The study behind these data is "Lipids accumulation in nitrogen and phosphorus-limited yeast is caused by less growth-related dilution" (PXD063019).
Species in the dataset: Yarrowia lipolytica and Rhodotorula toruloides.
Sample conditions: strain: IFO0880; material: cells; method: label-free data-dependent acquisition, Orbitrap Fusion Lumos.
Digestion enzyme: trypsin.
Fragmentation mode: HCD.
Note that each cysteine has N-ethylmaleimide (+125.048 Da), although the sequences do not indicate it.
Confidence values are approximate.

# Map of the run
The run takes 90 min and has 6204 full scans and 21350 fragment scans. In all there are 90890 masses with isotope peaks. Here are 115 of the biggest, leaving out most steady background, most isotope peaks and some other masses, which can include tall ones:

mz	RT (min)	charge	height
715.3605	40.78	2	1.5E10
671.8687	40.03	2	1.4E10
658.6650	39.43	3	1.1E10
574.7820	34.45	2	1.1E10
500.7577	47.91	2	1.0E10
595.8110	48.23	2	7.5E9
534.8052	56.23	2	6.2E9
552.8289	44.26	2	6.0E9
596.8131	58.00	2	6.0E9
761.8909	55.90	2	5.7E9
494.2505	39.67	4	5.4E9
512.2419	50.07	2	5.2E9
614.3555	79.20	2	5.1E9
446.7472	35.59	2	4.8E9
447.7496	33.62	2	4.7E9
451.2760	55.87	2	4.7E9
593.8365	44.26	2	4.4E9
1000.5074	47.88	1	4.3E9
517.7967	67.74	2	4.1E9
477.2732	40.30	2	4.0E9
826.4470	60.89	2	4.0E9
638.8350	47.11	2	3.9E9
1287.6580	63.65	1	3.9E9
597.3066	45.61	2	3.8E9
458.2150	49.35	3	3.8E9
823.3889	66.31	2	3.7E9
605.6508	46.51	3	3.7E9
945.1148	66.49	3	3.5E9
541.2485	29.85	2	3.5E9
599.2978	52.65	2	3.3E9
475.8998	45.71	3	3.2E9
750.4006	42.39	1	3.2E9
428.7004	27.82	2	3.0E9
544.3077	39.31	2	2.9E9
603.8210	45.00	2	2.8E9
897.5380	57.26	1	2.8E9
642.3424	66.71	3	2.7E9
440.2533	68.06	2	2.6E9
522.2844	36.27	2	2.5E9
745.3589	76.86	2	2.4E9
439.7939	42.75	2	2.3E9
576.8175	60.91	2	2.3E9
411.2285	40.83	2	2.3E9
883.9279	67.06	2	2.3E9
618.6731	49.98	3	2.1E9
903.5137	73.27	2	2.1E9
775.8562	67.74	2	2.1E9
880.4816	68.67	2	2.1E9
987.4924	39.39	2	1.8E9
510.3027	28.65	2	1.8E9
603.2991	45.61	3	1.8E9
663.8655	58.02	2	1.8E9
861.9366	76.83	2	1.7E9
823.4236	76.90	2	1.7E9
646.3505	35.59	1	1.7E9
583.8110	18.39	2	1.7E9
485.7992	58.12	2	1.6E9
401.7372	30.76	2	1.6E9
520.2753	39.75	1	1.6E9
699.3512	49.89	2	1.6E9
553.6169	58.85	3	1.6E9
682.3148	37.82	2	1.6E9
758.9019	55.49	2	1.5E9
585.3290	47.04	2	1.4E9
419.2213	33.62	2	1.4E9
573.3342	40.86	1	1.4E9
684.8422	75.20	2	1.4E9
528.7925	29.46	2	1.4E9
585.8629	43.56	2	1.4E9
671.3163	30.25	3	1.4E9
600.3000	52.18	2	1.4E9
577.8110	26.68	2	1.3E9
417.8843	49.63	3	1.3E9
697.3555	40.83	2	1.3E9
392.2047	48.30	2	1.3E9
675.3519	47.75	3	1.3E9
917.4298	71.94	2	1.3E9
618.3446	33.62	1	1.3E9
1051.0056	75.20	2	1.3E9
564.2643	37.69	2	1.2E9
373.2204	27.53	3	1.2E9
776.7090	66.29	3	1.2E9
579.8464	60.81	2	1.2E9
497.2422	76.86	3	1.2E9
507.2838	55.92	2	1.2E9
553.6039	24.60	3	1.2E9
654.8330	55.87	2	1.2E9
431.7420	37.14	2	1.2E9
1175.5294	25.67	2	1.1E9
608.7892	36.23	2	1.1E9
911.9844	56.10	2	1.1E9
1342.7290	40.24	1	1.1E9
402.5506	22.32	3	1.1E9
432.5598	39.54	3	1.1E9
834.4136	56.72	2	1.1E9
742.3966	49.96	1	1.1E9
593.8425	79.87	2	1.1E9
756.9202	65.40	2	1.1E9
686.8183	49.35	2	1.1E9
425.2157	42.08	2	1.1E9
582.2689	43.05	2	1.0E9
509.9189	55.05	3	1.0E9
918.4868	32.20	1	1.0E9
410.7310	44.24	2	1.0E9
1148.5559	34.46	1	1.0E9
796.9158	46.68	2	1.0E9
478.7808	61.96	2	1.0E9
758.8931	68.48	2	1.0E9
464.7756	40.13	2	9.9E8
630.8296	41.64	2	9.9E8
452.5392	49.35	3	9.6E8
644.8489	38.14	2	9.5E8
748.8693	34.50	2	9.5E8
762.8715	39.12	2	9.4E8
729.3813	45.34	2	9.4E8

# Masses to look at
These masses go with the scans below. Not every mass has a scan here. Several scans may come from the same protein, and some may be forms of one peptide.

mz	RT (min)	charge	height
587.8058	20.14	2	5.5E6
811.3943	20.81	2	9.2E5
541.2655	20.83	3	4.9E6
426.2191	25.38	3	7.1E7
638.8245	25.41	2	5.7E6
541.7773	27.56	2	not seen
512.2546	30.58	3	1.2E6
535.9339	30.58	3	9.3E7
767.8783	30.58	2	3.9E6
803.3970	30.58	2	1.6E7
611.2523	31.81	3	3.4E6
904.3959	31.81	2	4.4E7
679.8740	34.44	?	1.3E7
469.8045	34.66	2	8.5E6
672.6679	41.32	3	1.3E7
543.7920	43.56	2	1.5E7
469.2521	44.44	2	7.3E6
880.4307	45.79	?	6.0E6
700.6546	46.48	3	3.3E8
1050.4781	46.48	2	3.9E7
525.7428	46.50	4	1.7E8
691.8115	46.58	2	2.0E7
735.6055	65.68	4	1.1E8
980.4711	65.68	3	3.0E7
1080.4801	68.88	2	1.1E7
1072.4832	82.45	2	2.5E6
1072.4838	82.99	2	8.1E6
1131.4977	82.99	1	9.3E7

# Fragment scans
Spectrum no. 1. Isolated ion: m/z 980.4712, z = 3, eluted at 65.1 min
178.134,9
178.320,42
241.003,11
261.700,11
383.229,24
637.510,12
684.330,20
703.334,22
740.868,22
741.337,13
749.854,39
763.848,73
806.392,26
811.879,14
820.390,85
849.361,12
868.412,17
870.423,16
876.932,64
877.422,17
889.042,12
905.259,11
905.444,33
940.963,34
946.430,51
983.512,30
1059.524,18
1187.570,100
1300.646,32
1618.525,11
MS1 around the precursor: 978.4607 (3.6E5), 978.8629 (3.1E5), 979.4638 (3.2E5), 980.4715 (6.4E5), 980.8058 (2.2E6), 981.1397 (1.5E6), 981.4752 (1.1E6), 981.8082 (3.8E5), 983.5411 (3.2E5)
Proposed peptides:
  YRGHLENISNNCLIGAINEANGEANK (very likely)
Matched peaks: 703.334 is y7; 763.848 is b12++; 811.879 is b13-NH3++; 820.390 is b13++; 868.412 is b14-NH3++; 870.423 is b7; 876.932 is b14++; 905.444 is b15++; 940.963 is b16++; 946.430 is y9; 983.512 is b8; 1187.570 is y12; 1300.646 is y13

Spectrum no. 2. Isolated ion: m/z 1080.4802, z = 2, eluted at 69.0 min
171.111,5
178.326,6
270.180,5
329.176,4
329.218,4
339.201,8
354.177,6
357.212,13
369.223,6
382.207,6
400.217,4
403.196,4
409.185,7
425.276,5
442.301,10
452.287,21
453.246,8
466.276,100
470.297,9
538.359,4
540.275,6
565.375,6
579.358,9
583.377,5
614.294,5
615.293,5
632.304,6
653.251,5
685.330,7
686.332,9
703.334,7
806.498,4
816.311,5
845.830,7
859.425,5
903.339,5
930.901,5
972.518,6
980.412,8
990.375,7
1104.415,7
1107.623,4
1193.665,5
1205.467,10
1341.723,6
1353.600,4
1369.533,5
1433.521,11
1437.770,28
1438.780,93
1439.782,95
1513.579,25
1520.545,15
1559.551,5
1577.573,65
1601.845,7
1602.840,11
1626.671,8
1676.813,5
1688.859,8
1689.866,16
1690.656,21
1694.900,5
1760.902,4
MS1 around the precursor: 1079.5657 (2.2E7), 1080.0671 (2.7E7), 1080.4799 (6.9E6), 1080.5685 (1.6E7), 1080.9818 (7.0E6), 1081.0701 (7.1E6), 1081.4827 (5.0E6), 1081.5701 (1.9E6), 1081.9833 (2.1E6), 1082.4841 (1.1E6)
Proposed peptides:
  LSVGLIGSCTNSSYEDM[Oxidation]SR (near certain)
Matched peaks: 270.180 is int(VGL); 329.218 is a4; 339.201 is b4-H2O; 357.212 is b4; 409.185 is y3; 442.301 is a5; 452.287 is b5-H2O; 470.297 is b5; 565.375 is b6-H2O; 583.377 is b6; 653.251 is y5; 816.311 is y6; 845.830 is y14++; 903.339 is y7; 980.412 is y17++; 990.375 is y8; 1104.415 is y9; 1205.467 is y10; 1433.521 is y11; 1513.579 is y13-CH4SO; 1520.545 is y12; 1559.551 is y13-H2O; 1577.573 is y13; 1690.656 is y14
Further peaks fit a co-eluting peptide: AVAGTASYPFSSNVQVIPPPR, 2+, precursor 1079.57. Ions: 171.111 is b2; 369.223 is y3; 400.217 is b5; 466.276 is y4; 579.358 is y5; 1437.770 is y13

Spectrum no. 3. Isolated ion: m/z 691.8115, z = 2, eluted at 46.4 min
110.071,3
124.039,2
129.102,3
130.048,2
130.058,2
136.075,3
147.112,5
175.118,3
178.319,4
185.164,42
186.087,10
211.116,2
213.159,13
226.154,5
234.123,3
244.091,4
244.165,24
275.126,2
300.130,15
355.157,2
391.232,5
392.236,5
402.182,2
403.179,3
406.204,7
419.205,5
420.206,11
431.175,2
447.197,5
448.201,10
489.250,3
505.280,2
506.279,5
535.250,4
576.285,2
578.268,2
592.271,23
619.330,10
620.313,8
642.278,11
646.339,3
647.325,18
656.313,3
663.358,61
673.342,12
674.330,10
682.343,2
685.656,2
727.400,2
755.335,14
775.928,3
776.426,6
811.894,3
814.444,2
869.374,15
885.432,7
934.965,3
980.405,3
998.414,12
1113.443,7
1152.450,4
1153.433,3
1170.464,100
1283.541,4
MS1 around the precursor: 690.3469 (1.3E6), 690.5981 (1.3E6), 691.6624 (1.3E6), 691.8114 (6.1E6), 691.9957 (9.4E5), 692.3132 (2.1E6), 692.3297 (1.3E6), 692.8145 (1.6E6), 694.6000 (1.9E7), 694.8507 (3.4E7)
Proposed peptides:
  VIGDENYGEGSSR (near certain)
Matched peaks: 136.075 is imm. Y; 175.118 is y1; 185.164 is a2; 213.159 is b2; 244.091 is int(EN); 406.204 is y4; 535.250 is y5; 592.271 is y6; 642.278 is y12++; 755.335 is y7; 869.374 is y8; 980.405 is y9-H2O; 998.414 is y9; 1113.443 is y10; 1152.450 is y11-H2O; 1153.433 is y11-NH3; 1170.464 is y11; 1283.541 is y12

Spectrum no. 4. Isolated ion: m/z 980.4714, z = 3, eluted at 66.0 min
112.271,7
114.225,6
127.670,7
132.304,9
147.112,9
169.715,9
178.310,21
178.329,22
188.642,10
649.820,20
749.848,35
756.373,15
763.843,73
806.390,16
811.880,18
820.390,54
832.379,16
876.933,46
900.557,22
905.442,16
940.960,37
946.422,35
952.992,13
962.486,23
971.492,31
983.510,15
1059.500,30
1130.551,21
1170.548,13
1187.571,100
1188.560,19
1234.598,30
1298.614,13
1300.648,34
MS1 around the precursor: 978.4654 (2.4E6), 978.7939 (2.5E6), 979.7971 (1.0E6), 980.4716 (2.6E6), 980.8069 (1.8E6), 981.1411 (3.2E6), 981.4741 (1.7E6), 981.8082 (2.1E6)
The same precursor as scan 1. Shared peaks include that scan's b12++, b13++, b14++, b15++, b16++, y9, y12 and y13.
Proposed peptides:
  YRGHLENISNNCLIGAINEANGEANK (very likely)
Matched peaks: 147.112 is y1; 649.820 is b11++; 756.373 is b6; 763.843 is b12++; 811.880 is b13-NH3++; 820.390 is b13++; 832.379 is y8; 876.933 is b14++; 905.442 is b15++; 940.960 is b16++; 946.422 is y9; 983.510 is b8; 1059.500 is y10; 1130.551 is y11; 1170.548 is y12-NH3; 1187.571 is y12; 1298.614 is b11; 1300.648 is y13

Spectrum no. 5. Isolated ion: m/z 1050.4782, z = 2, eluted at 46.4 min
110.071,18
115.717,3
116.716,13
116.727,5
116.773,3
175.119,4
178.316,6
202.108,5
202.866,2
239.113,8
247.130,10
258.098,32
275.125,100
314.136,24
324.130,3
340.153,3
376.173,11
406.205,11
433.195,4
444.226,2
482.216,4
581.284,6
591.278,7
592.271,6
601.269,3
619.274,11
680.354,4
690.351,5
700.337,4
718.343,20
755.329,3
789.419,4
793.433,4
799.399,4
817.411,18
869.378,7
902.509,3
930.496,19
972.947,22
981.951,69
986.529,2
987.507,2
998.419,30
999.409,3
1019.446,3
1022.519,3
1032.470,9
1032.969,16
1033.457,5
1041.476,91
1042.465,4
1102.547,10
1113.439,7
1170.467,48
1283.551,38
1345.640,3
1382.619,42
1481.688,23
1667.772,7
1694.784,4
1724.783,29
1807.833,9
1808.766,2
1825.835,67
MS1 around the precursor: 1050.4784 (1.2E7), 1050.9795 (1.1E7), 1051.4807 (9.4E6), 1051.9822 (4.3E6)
Relative to scan 3, the neutral mass is about 717.33 Da heavier. The peaks in common include scan 3's y4, y6, y7, y8, y9, y10, y11 and y12. Shifted by that mass: that scan's b2 to 930.496 (b8 here).
Proposed peptides:
  HHTGWVVIGDENYGEGSSR (near certain)
Matched peaks: 110.071 is imm. H; 175.119 is y1; 239.113 is int(HT); 247.130 is a2; 275.125 is b2; 376.173 is b3; 406.205 is y4; 433.195 is b4; 444.226 is int(TGWV); 482.216 is int(HTGW); 591.278 is a5; 592.271 is y6; 601.269 is b5-H2O; 619.274 is b5; 690.351 is a6; 700.337 is b6-H2O; 718.343 is b6; 755.329 is y7; 789.419 is a7; 799.399 is b7-H2O; 817.411 is b7; 869.378 is y8; 930.496 is b8; 972.947 is y18-H2O++; 981.951 is y18++; 998.419 is y9; 1041.476 is p-H2O++; 1102.547 is b10; 1113.439 is y10; 1170.467 is y11; 1283.551 is y12; 1345.640 is b12; 1382.619 is y13; 1481.688 is y14; 1667.772 is y15; 1724.783 is y16; 1807.833 is y17-H2O; 1825.835 is y17

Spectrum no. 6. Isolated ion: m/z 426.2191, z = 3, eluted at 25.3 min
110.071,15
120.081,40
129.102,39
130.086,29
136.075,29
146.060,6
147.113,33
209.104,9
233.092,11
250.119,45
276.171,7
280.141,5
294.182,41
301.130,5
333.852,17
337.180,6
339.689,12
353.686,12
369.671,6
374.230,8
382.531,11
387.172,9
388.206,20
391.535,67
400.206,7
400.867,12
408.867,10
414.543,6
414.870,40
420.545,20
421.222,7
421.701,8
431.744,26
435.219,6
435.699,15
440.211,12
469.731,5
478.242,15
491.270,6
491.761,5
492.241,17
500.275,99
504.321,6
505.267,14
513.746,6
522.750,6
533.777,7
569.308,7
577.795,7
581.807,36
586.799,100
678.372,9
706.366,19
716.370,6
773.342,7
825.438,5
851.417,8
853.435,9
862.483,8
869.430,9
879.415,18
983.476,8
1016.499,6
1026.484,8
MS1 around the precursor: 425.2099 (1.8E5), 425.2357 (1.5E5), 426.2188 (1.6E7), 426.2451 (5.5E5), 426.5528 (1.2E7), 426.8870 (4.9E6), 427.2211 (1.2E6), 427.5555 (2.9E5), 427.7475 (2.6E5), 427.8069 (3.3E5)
Proposed peptides:
  NYHDRSPIFK (near certain)
Matched peaks: 110.071 is imm. H; 120.081 is imm. F; 129.102 is y1-H2O; 130.086 is y1-NH3; 136.075 is imm. Y; 147.113 is y1; 250.119 is a2; 276.171 is y2-H2O; 294.182 is y2; 301.130 is int(YH); 333.852 is y8+++; 374.230 is y6++; 387.172 is b6++; 388.206 is y9+++; 420.545 is p-NH3+++; 431.744 is y7++; 435.699 is b7++; 491.270 is y8-H2O++; 491.761 is y8-NH3++; 492.241 is b8++; 500.275 is y8++; 504.321 is y4; 581.807 is y9++; 773.342 is b6; 862.483 is y7; 983.476 is b8

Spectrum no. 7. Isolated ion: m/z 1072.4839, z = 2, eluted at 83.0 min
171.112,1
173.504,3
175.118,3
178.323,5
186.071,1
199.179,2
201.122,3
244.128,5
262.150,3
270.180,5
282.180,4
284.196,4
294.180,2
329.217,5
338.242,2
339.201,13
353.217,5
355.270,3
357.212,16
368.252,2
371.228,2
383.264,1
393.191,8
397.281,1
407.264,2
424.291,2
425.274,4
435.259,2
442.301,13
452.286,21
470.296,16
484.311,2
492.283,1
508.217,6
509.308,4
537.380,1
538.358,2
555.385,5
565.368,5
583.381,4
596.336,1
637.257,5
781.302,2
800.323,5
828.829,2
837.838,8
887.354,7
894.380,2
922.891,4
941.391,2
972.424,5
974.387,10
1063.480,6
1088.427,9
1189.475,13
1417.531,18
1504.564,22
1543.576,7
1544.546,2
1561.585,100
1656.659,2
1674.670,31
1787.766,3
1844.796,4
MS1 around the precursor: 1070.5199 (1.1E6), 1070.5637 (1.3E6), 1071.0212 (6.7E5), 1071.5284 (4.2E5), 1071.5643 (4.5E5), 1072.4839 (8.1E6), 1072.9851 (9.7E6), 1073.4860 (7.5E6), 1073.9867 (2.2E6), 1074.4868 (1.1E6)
Against scan 2, this peptide measures about 15.99 Da lighter. Recurring here: that scan's b4, b5 and b6. Moved by the same mass: scan 2's y3 to 393.191, y5 to 637.257, y6 to 800.323, y7 to 887.354, y8 to 974.387.
Proposed peptides:
  LSVGLIGSCTNSSYEDMSR (near certain)
Matched peaks: 171.112 is int(GL); 175.118 is y1; 201.122 is b2; 244.128 is int(SVG); 262.150 is y2; 270.180 is int(VGL); 282.180 is b3-H2O; 284.196 is int(GLI); 329.217 is a4; 339.201 is b4-H2O; 357.212 is b4; 371.228 is int(LIGS); 383.264 is int(VGLI); 393.191 is y3; 442.301 is a5; 452.286 is b5-H2O; 470.296 is b5; 508.217 is y4; 555.385 is a6; 565.368 is b6-H2O; 583.381 is b6; 637.257 is y5; 781.302 is y13++; 800.323 is y6; 828.829 is y14-H2O++; 837.838 is y14++; 887.354 is y7; 894.380 is y15++; 922.891 is y16++; 972.424 is y17++; 974.387 is y8; 1063.480 is p-H2O++; 1088.427 is y9; 1189.475 is y10; 1417.531 is y11; 1504.564 is y12; 1543.576 is y13-H2O; 1544.546 is y13-NH3; 1561.585 is y13; 1656.659 is y14-H2O; 1674.670 is y14; 1787.766 is y15

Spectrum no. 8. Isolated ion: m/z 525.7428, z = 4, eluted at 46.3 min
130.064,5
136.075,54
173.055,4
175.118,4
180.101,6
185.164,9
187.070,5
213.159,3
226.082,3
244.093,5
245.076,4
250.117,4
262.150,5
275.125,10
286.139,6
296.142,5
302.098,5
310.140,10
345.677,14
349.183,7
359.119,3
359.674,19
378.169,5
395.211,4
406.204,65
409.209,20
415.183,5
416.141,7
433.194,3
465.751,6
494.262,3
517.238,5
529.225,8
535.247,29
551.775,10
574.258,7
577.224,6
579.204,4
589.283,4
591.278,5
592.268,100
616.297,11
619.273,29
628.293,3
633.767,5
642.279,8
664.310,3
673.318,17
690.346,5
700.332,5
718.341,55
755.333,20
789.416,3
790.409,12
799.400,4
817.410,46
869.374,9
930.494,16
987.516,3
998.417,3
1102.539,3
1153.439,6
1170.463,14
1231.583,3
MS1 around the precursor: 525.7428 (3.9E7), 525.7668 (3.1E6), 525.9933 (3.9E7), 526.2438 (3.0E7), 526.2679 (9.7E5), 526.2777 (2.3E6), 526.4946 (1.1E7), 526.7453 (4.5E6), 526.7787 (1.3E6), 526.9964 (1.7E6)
The same neutral mass as scan 5, at another charge and at about the same time. Shared peaks include that scan's b10, y1, y4, y6, y7, y8, y9 and y11.
Proposed peptides:
  HHTGWVVIGDENYGEGSSR (near certain)
Matched peaks: 136.075 is imm. Y; 173.055 is int(GD); 175.118 is y1; 185.164 is int(VI-CO); 187.070 is int(GE); 213.159 is int(VI); 226.082 is int(EN-H2O); 244.093 is int(EN); 245.076 is int(DE); 262.150 is y2; 275.125 is b2; 286.139 is int(IGD); 302.098 is int(GDE); 310.140 is b5++; 349.183 is y3; 359.119 is int(DEN); 359.674 is b6++; 378.169 is y7++; 406.204 is y4; 409.209 is b7++; 415.183 is b4-H2O; 416.141 is int(GDEN); 433.194 is b4; 465.751 is b8++; 494.262 is b9++; 517.238 is y5-H2O; 535.247 is y5; 551.775 is b10++; 574.258 is y6-H2O; 577.224 is y11-NH3++; 591.278 is a5; 592.268 is y6; 616.297 is b11++; 619.273 is b5; 633.767 is y12-NH3++; 642.279 is y12++; 664.310 is b12-H2O++; 673.318 is b12++; 690.346 is a6; 700.332 is b6-H2O; 718.341 is b6; 755.333 is y7; 789.416 is a7; 799.400 is b7-H2O; 817.410 is b7; 869.374 is y8; 930.494 is b8; 987.516 is b9; 998.417 is y9; 1102.539 is b10; 1153.439 is y11-NH3; 1170.463 is y11; 1231.583 is b11

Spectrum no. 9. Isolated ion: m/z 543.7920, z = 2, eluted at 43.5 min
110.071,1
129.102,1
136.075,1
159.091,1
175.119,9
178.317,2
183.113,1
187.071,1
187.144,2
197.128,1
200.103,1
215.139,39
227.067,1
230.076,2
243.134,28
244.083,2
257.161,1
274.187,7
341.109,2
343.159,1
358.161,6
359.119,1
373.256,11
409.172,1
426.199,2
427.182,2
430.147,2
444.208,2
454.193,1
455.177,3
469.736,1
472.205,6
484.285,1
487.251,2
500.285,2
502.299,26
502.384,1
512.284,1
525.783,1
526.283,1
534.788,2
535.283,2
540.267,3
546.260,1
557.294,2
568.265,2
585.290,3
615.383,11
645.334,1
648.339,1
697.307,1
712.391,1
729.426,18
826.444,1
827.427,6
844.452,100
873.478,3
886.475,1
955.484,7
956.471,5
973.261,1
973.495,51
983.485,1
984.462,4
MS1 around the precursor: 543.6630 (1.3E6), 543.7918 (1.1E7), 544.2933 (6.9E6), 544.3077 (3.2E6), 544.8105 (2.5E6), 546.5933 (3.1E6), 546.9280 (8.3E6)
Proposed peptides:
  IEDNLQ[Deamidated]VVR (near certain)
Matched peaks: 175.119 is y1; 215.139 is a2; 230.076 is int(DN); 243.134 is b2; 257.161 is y2-NH3; 274.187 is y2; 341.109 is int(EDN-H2O); 343.159 is int(DNL); 358.161 is b3; 359.119 is int(EDN); 373.256 is y3; 444.208 is a4; 454.193 is b4-H2O; 455.177 is b4-NH3; 472.205 is b4; 484.285 is y4-H2O; 487.251 is y8++; 502.299 is y4; 534.788 is p-H2O++; 535.283 is p-NH3++; 557.294 is a5; 568.265 is b5-NH3; 585.290 is b5; 615.383 is y5; 697.307 is b6-NH3; 729.426 is y6; 826.444 is y7-H2O; 827.427 is y7-NH3; 844.452 is y7; 955.484 is y8-H2O; 956.471 is y8-NH3; 973.495 is y8

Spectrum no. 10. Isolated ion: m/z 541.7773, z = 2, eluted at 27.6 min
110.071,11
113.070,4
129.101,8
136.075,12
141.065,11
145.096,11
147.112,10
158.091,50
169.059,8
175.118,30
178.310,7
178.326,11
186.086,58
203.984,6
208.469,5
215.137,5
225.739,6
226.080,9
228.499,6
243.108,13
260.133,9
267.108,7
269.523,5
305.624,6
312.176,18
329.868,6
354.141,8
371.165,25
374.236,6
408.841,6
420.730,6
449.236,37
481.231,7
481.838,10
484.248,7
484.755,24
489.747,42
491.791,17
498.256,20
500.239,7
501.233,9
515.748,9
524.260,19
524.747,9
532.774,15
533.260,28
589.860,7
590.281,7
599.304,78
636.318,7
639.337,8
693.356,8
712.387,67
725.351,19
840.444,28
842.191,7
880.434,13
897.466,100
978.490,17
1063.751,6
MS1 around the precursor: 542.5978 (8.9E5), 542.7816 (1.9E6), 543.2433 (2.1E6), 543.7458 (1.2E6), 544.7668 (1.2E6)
Proposed peptides:
  NAGQITWHR (near certain)
Matched peaks: 110.071 is imm. H; 158.091 is a2; 169.059 is b2-NH3; 175.118 is y1; 186.086 is b2; 215.137 is int(IT); 226.080 is b3-NH3; 243.108 is b3; 312.176 is y2; 354.141 is b4-NH3; 371.165 is b4; 420.730 is y6++; 449.236 is y7++; 481.231 is y3-NH3; 484.248 is b5; 484.755 is y8++; 498.256 is y3; 532.774 is p-H2O++; 533.260 is p-NH3++; 599.304 is y4; 712.387 is y5; 840.444 is y6; 880.434 is y7-NH3; 897.466 is y7

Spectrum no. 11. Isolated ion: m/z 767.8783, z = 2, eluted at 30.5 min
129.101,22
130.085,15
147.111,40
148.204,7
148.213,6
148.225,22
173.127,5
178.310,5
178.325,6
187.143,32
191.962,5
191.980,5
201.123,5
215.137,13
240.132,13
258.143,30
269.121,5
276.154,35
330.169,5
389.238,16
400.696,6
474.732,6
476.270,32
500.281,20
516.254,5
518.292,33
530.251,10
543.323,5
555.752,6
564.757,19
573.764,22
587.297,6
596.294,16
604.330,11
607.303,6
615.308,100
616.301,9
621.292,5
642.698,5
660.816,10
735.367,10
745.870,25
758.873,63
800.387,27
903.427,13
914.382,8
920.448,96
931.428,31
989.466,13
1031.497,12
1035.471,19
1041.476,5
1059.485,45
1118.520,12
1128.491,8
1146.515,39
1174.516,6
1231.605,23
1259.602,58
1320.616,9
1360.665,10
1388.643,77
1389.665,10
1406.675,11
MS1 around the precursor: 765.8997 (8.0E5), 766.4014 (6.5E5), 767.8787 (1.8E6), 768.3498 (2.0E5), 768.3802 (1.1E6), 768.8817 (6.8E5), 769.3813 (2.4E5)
Proposed peptides:
  TIERDGQMQSLEK (near certain)
Matched peaks: 129.101 is y1-H2O; 130.085 is y1-NH3; 147.111 is y1; 173.127 is int(SL-CO); 187.143 is a2; 201.123 is int(SL); 215.137 is b2; 258.143 is y2-H2O; 276.154 is y2; 389.238 is y3; 400.696 is b7++; 476.270 is y4; 500.281 is b4; 530.251 is b9++; 564.757 is b10-H2O++; 573.764 is b10++; 587.297 is y5-NH3; 596.294 is y10++; 604.330 is y5; 615.308 is b5; 621.292 is b11-H2O++; 660.816 is y11++; 735.367 is y6; 758.873 is p-H2O++; 800.387 is b7; 903.427 is y8-NH3; 920.448 is y8; 931.428 is b8; 1031.497 is a9; 1035.471 is y9; 1041.476 is b9-H2O; 1059.485 is b9; 1118.520 is a10; 1146.515 is b10; 1231.605 is a11; 1259.602 is b11; 1320.616 is y11; 1388.643 is b12

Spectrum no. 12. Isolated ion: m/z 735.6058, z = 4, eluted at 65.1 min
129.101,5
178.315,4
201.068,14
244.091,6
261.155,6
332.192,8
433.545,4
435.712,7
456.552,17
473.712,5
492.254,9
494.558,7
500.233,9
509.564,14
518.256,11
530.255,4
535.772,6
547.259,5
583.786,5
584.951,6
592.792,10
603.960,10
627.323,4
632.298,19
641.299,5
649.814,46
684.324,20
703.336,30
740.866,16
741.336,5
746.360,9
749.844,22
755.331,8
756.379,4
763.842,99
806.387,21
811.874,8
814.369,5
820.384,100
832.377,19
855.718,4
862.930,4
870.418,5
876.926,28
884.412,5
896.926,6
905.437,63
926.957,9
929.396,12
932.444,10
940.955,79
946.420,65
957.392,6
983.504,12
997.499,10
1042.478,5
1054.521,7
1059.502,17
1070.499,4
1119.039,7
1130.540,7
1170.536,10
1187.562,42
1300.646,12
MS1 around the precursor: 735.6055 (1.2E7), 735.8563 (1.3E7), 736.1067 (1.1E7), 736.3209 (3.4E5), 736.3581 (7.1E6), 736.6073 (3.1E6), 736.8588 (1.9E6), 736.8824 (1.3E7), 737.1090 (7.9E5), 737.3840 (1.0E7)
Same neutral mass as scan 4, in a different charge state. Shared peaks include that scan's b15++, b16++, y8, y9, y10, y11, y12 and y13.
Proposed peptides:
  YRGHLENISNNCLIGAINEANGEANK (near certain)
Matched peaks: 129.101 is y1-H2O; 244.091 is int(EN); 261.155 is y2; 332.192 is y3; 433.545 is b11+++; 435.712 is b7++; 473.712 is y9++; 492.254 is b8++; 509.564 is b12+++; 518.256 is y5; 530.255 is y10++; 535.772 is b9++; 547.259 is b13+++; 583.786 is b10-H2O++; 584.951 is b14+++; 592.792 is b10++; 603.960 is b15+++; 632.298 is y6; 641.299 is b11-NH3++; 649.814 is b11++; 703.336 is y7; 746.360 is b19+++; 755.331 is b12-NH3++; 756.379 is b6; 763.842 is b12++; 811.874 is b13-NH3++; 814.369 is y8-H2O; 820.384 is b13++; 832.377 is y8; 870.418 is b7; 876.926 is b14++; 896.926 is b15-NH3++; 905.437 is b15++; 929.396 is y9-NH3; 932.444 is b16-NH3++; 940.955 is b16++; 946.420 is y9; 983.504 is b8; 997.499 is b17++; 1042.478 is y10-NH3; 1054.521 is b18++; 1059.502 is y10; 1119.039 is b19++; 1130.540 is y11; 1170.536 is y12-NH3; 1187.562 is y12; 1300.646 is y13

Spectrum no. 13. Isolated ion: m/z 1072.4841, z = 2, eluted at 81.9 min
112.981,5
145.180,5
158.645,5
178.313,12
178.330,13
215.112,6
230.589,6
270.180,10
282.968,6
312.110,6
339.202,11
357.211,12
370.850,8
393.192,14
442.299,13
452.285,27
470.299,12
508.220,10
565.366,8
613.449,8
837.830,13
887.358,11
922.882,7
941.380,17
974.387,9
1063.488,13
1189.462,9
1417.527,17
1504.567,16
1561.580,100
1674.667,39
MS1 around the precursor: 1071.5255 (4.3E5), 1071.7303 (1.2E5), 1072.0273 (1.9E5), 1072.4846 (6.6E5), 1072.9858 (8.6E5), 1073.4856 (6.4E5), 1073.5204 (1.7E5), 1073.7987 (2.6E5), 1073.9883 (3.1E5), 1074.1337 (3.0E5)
Same precursor as scan 7. Shared peaks include scan 7's y8, y10, y11, y12, y13, y14, y14++ and y16++.
Proposed peptides:
  LSVGLIGSCTNSSYEDMSR (near certain)
Matched peaks: 270.180 is int(VGL); 339.202 is b4-H2O; 357.211 is b4; 393.192 is y3; 442.299 is a5; 452.285 is b5-H2O; 470.299 is b5; 508.220 is y4; 565.366 is b6-H2O; 837.830 is y14++; 887.358 is y7; 922.882 is y16++; 974.387 is y8; 1063.488 is p-H2O++; 1189.462 is y10; 1417.527 is y11; 1504.567 is y12; 1561.580 is y13; 1674.667 is y14

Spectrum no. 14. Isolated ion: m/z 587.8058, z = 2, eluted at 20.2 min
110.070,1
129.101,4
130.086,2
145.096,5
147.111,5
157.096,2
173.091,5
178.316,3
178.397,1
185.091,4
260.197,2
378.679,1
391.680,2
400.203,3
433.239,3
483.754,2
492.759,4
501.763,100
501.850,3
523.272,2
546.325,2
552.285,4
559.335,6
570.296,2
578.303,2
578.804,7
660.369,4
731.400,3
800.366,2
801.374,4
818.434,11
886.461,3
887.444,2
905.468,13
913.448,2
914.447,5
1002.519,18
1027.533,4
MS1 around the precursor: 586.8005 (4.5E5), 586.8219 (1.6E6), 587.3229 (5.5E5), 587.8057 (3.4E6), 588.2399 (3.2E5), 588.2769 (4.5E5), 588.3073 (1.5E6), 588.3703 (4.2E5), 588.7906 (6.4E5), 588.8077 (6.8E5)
Proposed peptides:
  ATPSSANIGQTK (near certain)
Matched peaks: 129.101 is y1-H2O; 130.086 is y1-NH3; 145.096 is a2; 147.111 is y1; 157.096 is int(PS-CO); 173.091 is b2; 185.091 is int(PS); 433.239 is y4; 492.759 is y10-H2O++; 501.763 is y10++; 546.325 is y5; 552.285 is y11++; 578.804 is p-H2O++; 660.369 is y6; 731.400 is y7; 818.434 is y8; 887.444 is y9-H2O; 905.468 is y9; 1002.519 is y10

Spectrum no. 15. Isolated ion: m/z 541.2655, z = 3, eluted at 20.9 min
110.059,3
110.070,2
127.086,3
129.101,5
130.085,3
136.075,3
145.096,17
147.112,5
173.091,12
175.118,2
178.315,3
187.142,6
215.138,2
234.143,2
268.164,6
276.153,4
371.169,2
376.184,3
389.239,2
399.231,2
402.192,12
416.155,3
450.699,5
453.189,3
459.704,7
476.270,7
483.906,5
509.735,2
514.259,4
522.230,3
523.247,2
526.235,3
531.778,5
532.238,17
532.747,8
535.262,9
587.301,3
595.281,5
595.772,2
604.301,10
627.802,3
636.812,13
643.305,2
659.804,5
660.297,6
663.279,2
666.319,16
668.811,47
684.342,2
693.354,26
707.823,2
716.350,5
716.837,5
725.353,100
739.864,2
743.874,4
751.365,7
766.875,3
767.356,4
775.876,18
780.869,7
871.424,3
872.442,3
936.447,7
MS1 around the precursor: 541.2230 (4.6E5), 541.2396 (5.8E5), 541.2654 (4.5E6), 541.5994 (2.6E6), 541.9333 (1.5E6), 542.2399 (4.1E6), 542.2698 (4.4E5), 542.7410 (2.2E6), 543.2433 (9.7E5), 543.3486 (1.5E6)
Compared with scan 11, this peptide measures about 87.03 Da heavier. Recurring here: scan 11's y1, y2, y3 and y4.
Proposed peptides:
  ATIERDGQM[Oxidation]QSLEK (near certain)
Matched peaks: 129.101 is y1-H2O; 130.085 is y1-NH3; 145.096 is a2; 147.112 is y1; 173.091 is b2; 187.142 is int(TI-CO); 215.138 is int(TI); 268.164 is b3-H2O; 276.153 is y2; 376.184 is y6++; 389.239 is y3; 399.231 is int(IER); 476.270 is y4; 483.906 is y12+++; 509.735 is b9++; 514.259 is int(IERD); 526.235 is y9++; 535.262 is p-H2O+++; 587.301 is y5-NH3; 595.281 is y10-H2O++; 595.772 is y10-NH3++; 636.812 is y11-CH4SO++; 659.804 is y11-H2O++; 660.297 is y11-NH3++; 668.811 is y11++; 693.354 is y12-CH4SO++; 716.350 is y12-H2O++; 716.837 is y12-NH3++; 725.353 is y12++; 743.874 is y13-CH4SO++; 751.365 is y6; 766.875 is y13-H2O++; 767.356 is y13-NH3++; 775.876 is y13++; 871.424 is b8; 872.442 is y8-CH4SO; 936.447 is y8

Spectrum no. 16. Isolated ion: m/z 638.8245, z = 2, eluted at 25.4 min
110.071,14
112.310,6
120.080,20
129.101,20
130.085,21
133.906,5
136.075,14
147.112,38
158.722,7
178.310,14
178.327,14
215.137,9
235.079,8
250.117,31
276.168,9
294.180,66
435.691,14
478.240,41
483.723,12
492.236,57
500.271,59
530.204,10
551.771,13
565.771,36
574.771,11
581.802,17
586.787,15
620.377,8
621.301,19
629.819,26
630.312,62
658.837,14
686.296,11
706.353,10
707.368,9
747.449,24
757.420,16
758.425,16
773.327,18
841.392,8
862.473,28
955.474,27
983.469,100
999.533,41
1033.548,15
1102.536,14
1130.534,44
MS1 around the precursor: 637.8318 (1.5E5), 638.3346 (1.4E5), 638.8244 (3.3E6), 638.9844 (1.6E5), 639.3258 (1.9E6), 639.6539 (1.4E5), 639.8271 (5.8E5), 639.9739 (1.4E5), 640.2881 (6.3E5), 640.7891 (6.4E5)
The same neutral mass as scan 6, at another charge and at about the same time. Shared peaks include scan 6's b7++, b8, b8++, y1, y2, y7, y8++ and y9++.
Proposed peptides:
  NYHDRSPIFK (near certain)
Matched peaks: 110.071 is imm. H; 120.080 is imm. F; 129.101 is y1-H2O; 130.085 is y1-NH3; 136.075 is imm. Y; 147.112 is y1; 250.117 is a2; 276.168 is y2-H2O; 294.180 is y2; 435.691 is b7++; 483.723 is b8-NH3++; 492.236 is b8++; 500.271 is y8++; 530.204 is b4; 565.771 is b9++; 581.802 is y9++; 629.819 is p-H2O++; 630.312 is p-NH3++; 686.296 is b5; 747.449 is y6; 773.327 is b6; 862.473 is y7; 955.474 is a8; 983.469 is b8; 999.533 is y8; 1102.536 is a9; 1130.534 is b9

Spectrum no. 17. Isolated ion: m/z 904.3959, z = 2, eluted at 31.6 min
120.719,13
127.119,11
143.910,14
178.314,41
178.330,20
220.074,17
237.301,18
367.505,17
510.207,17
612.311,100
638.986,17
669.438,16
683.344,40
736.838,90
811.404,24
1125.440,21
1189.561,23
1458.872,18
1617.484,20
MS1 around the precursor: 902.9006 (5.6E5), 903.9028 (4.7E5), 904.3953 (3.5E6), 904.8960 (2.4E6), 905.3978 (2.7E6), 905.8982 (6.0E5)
Proposed peptides:
  GYDPGENTYQAPPQDR (very likely)
Matched peaks: 612.311 is y5; 683.344 is y6; 736.838 is y13++; 811.404 is y7; 1125.440 is b10; 1189.561 is y10

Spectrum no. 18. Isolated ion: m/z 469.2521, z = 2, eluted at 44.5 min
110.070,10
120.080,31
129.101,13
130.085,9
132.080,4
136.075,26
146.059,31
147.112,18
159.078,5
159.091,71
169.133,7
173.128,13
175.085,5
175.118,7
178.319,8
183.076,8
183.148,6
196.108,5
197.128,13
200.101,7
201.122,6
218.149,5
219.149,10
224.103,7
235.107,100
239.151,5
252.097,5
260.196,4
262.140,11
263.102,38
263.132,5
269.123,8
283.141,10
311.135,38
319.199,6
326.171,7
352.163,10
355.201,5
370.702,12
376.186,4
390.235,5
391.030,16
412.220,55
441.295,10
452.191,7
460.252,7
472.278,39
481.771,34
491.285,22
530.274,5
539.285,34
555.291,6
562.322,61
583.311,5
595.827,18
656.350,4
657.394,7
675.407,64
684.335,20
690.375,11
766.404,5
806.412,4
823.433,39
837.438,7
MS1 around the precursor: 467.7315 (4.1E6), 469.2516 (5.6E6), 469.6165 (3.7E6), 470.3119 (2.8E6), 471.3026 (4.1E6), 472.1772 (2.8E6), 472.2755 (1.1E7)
Proposed peptides:
  DFLATATAK (near certain)
Matched peaks: 120.080 is imm. F; 129.101 is y1-H2O; 130.085 is y1-NH3; 147.112 is y1; 201.122 is y2-NH3; 218.149 is y2; 235.107 is a2; 263.102 is b2; 319.199 is y3; 376.186 is b3; 390.235 is y4; 460.252 is p-H2O++; 491.285 is y5; 562.322 is y6; 657.394 is y7-H2O; 675.407 is y7

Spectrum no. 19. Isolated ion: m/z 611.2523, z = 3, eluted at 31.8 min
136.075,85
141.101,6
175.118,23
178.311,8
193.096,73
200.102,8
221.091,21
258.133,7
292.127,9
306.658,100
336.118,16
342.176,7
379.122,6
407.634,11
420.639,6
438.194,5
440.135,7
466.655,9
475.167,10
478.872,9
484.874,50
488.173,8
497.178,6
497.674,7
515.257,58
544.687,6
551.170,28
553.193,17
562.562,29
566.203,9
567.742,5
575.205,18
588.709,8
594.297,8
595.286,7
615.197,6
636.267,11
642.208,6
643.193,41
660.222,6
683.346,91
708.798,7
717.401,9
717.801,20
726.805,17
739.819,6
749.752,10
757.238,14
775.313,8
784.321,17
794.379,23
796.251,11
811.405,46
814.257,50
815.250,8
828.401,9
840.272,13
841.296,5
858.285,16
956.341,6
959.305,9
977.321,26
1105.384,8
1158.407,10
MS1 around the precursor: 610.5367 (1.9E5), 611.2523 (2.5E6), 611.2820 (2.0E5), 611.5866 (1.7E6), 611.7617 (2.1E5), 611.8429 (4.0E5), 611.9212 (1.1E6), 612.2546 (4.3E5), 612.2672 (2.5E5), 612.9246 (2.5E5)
Proposed peptides:
  GYDPGENTYQAPPQDR with an aluminium ion in place of three protons (+23.958 Da) (unlocalised) (very likely)
Matched peaks: 136.075 is imm. Y; 175.118 is y1; 193.096 is a2; 200.102 is int(QA); 221.091 is b2; 258.133 is y4++; 292.127 is int(YQ); 306.658 is y5++; 336.118 is b3; 342.176 is y6++; 438.194 is int(PPQD); 515.257 is y4; 594.297 is y5-H2O; 595.286 is y10++; 615.197 is a6; 643.193 is b6; 683.346 is y6; 739.819 is y13-H2O++; 757.238 is b7; 794.379 is y7-NH3; 811.405 is y7; 840.272 is b8-H2O; 858.285 is b8

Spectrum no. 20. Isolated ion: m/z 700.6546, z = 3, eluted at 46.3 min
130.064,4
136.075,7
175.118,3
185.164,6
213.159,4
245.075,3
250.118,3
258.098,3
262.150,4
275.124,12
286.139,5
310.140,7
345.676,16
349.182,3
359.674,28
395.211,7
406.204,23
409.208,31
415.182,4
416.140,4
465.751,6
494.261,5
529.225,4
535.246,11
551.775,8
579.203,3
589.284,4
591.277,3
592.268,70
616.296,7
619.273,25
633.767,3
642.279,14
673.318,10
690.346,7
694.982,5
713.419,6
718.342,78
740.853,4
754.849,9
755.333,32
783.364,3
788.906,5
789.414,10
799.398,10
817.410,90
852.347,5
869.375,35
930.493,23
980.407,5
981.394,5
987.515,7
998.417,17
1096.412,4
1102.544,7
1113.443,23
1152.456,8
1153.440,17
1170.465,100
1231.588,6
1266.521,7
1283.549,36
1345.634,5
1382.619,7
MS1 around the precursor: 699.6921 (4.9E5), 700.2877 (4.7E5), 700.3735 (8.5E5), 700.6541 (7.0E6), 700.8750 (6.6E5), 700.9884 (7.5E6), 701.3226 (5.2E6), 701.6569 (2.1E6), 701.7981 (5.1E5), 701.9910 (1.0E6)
Same neutral mass as scan 5, in a different charge state and at about the same time. Shared peaks include scan 5's y6, y7, y8, y9, y10, y11, y12 and y13.
Proposed peptides:
  HHTGWVVIGDENYGEGSSR (near certain)
Matched peaks: 136.075 is imm. Y; 175.118 is y1; 185.164 is int(VI-CO); 213.159 is int(VI); 245.075 is int(DE); 262.150 is y2; 275.124 is b2; 286.139 is int(IGD); 310.140 is b5++; 349.182 is y3; 359.674 is b6++; 406.204 is y4; 409.208 is b7++; 415.182 is b4-H2O; 416.140 is int(GDEN); 465.751 is b8++; 494.261 is b9++; 535.246 is y5; 551.775 is b10++; 591.277 is a5; 592.268 is y6; 616.296 is b11++; 619.273 is b5; 633.767 is y12-NH3++; 642.279 is y12++; 673.318 is b12++; 690.346 is a6; 694.982 is p-NH3+++; 718.342 is b6; 754.849 is b13++; 755.333 is y7; 783.364 is b14++; 789.414 is a7; 799.398 is b7-H2O; 817.410 is b7; 852.347 is y8-NH3; 869.375 is y8; 930.493 is b8; 980.407 is y9-H2O; 981.394 is y9-NH3; 987.515 is b9; 998.417 is y9; 1096.412 is y10-NH3; 1102.544 is b10; 1113.443 is y10; 1152.456 is y11-H2O; 1153.440 is y11-NH3; 1170.465 is y11; 1231.588 is b11; 1266.521 is y12-NH3; 1283.549 is y12; 1345.634 is b12; 1382.619 is y13

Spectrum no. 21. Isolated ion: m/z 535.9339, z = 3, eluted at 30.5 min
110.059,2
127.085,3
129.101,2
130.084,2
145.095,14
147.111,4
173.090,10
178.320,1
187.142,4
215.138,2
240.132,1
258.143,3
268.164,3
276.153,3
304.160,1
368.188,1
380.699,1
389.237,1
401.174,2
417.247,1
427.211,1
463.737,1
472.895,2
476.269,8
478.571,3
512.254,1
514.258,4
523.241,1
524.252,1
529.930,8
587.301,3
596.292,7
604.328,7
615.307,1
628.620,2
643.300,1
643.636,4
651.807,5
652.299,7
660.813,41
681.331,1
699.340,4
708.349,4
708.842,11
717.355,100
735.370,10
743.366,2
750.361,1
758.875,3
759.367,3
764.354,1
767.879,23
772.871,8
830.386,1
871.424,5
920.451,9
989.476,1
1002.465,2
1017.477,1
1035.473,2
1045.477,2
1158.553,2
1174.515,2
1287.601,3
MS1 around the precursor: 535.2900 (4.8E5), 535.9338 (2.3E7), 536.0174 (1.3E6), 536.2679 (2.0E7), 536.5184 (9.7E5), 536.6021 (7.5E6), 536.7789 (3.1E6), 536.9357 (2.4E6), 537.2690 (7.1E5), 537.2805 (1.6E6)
Compared with scan 15, this peptide measures about 15.99 Da lighter. Shared peaks include scan 15's b2, b8, y1, y2, y3 and y4. Shifted by that mass, divided by the ion's charge: that scan's y6 to 735.370, y6++ to 368.188, y8 to 920.451, y11++ to 660.813, y12++ to 717.355.
Proposed peptides:
  ATIERDGQMQSLEK (near certain)
Matched peaks: 129.101 is y1-H2O; 130.084 is y1-NH3; 145.095 is a2; 147.111 is y1; 173.090 is b2; 187.142 is int(TI-CO); 215.138 is int(TI); 258.143 is y2-H2O; 268.164 is b3-H2O; 276.153 is y2; 368.188 is y6++; 389.237 is y3; 401.174 is int(ERD); 427.211 is b8-H2O++; 476.269 is y4; 478.571 is y12+++; 512.254 is y13+++; 514.258 is int(IERD); 529.930 is p-H2O+++; 587.301 is y5-NH3; 596.292 is y10++; 604.328 is y5; 651.807 is y11-H2O++; 652.299 is y11-NH3++; 660.813 is y11++; 708.349 is y12-H2O++; 708.842 is y12-NH3++; 717.355 is y12++; 735.370 is y6; 743.366 is b7; 758.875 is y13-H2O++; 759.367 is y13-NH3++; 767.879 is y13++; 871.424 is b8; 920.451 is y8; 1002.465 is b9; 1017.477 is y9-H2O; 1035.473 is y9

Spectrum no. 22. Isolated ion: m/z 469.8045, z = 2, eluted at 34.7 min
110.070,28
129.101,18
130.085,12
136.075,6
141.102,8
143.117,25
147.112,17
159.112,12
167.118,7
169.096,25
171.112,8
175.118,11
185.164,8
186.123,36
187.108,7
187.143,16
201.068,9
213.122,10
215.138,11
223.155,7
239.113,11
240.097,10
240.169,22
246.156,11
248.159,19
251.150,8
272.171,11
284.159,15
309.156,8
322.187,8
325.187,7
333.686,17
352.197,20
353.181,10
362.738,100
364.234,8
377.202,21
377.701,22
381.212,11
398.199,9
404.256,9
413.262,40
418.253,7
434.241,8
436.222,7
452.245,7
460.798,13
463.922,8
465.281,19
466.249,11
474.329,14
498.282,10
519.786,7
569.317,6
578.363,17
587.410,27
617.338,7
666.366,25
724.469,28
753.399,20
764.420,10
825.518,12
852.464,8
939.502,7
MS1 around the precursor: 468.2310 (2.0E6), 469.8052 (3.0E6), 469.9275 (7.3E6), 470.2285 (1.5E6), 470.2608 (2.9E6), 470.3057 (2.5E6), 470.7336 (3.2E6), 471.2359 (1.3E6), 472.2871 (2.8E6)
Proposed peptides:
  LTHIIITK (near certain)
Matched peaks: 110.070 is imm. H; 129.101 is y1-H2O; 130.085 is y1-NH3; 147.112 is y1; 187.143 is a2; 215.138 is b2; 223.155 is int(HI-CO); 239.113 is int(TH); 248.159 is y2; 251.150 is int(HI); 352.197 is b3; 362.738 is y6++; 364.234 is int(HII); 404.256 is y7-H2O++; 413.262 is y7++; 460.798 is p-H2O++; 465.281 is b4; 474.329 is y4; 578.363 is b5; 587.410 is y5; 724.469 is y6; 825.518 is y7
Further peaks fit a co-eluting peptide: QQLVSVSPAHSVR, 3+, precursor 469.93. Ions: 175.118 is y1; 569.317 is y5; 666.366 is y6; 753.399 is y7; 852.464 is y8; 939.502 is y9

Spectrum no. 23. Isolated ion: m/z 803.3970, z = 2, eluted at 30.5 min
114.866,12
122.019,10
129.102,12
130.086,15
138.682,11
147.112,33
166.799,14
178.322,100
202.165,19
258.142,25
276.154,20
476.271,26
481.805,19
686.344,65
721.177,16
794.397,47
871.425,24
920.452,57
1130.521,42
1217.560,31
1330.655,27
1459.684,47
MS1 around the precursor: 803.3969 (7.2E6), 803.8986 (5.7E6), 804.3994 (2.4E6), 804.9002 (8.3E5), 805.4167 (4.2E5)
The same neutral mass as scan 21, in a different charge state and at about the same time. The peaks in common include that scan's b8, y1, y2, y4 and y8.
Proposed peptides:
  ATIERDGQMQSLEK (very likely)
Matched peaks: 129.102 is y1-H2O; 130.086 is y1-NH3; 147.112 is y1; 258.142 is y2-H2O; 276.154 is y2; 476.271 is y4; 686.344 is b6; 794.397 is p-H2O++; 871.425 is b8; 920.452 is y8; 1130.521 is b10; 1217.560 is b11; 1330.655 is b12; 1459.684 is b13

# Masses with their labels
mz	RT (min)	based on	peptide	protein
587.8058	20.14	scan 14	ATPSSANIGQTK	Aconitate hydratase, mitochondrial (A0A061AM03)
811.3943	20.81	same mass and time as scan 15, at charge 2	ATIERDGQM[Oxidation]QSLEK	Aconitate hydratase, mitochondrial (A0A061AM03)
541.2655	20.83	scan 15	ATIERDGQM[Oxidation]QSLEK	Aconitate hydratase, mitochondrial (A0A061AM03)
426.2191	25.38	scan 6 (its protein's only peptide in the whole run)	NYHDRSPIFK	RHTO0S11e00980g1_1 (A0A061B6G0) (rests on one peptide)
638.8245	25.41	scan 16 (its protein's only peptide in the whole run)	NYHDRSPIFK	RHTO0S11e00980g1_1 (A0A061B6G0) (rests on one peptide)
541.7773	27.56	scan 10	NAGQITWHR	Aconitate hydratase, mitochondrial (A0A061AM03)
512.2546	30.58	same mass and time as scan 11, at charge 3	TIERDGQMQSLEK	Aconitate hydratase, mitochondrial (A0A061AM03)
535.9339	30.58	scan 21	ATIERDGQMQSLEK	Aconitate hydratase, mitochondrial (A0A061AM03)
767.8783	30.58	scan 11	TIERDGQMQSLEK	Aconitate hydratase, mitochondrial (A0A061AM03)
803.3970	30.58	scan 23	ATIERDGQMQSLEK	Aconitate hydratase, mitochondrial (A0A061AM03)
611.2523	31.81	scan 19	GYDPGENTYQAPPQDR with an aluminium ion in place of three protons (+23.958 Da) (unlocalised)	Aconitate hydratase, mitochondrial (A0A061AM03)
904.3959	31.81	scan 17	GYDPGENTYQAPPQDR	Aconitate hydratase, mitochondrial (A0A061AM03)
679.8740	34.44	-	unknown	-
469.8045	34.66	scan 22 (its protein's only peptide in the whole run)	LTHIIITK	DNA ligase (A0A0K3C6X6) (rests on one peptide)
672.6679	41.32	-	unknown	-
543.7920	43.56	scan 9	IEDNLQ[Deamidated]VVR	Aconitate hydratase, mitochondrial (A0A061AM03)
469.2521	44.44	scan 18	DFLATATAK	Aconitate hydratase, mitochondrial (A0A061AM03)
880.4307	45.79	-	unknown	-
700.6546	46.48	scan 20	HHTGWVVIGDENYGEGSSR	Aconitate hydratase, mitochondrial (A0A061AM03)
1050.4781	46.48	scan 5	HHTGWVVIGDENYGEGSSR	Aconitate hydratase, mitochondrial (A0A061AM03)
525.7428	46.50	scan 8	HHTGWVVIGDENYGEGSSR	Aconitate hydratase, mitochondrial (A0A061AM03)
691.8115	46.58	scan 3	VIGDENYGEGSSR	Aconitate hydratase, mitochondrial (A0A061AM03)
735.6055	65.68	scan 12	YRGHLENISNNCLIGAINEANGEANK	Aconitate hydratase, mitochondrial (A0A061AM03)
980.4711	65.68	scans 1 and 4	YRGHLENISNNCLIGAINEANGEANK	Aconitate hydratase, mitochondrial (A0A061AM03)
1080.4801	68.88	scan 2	LSVGLIGSCTNSSYEDM[Oxidation]SR	Aconitate hydratase, mitochondrial (A0A061AM03)
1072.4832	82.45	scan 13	LSVGLIGSCTNSSYEDMSR	Aconitate hydratase, mitochondrial (A0A061AM03)
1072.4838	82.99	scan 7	LSVGLIGSCTNSSYEDMSR	Aconitate hydratase, mitochondrial (A0A061AM03)
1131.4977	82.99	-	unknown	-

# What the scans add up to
- Scans 1, 2, 3, 4, 5, 7, 8, 9, 10, 11, 12, 13, 14, 15, 17, 18, 19, 20, 21 and 23: 11 peptides of Aconitate hydratase, mitochondrial (RHTO0S_03e11430g, A0A061AM03). These scans cover residues 22-33, 50-58, 154-162, 379-397, 427-440, 538-553, 608-633, 656-674 and 762-770 of its 783 residues.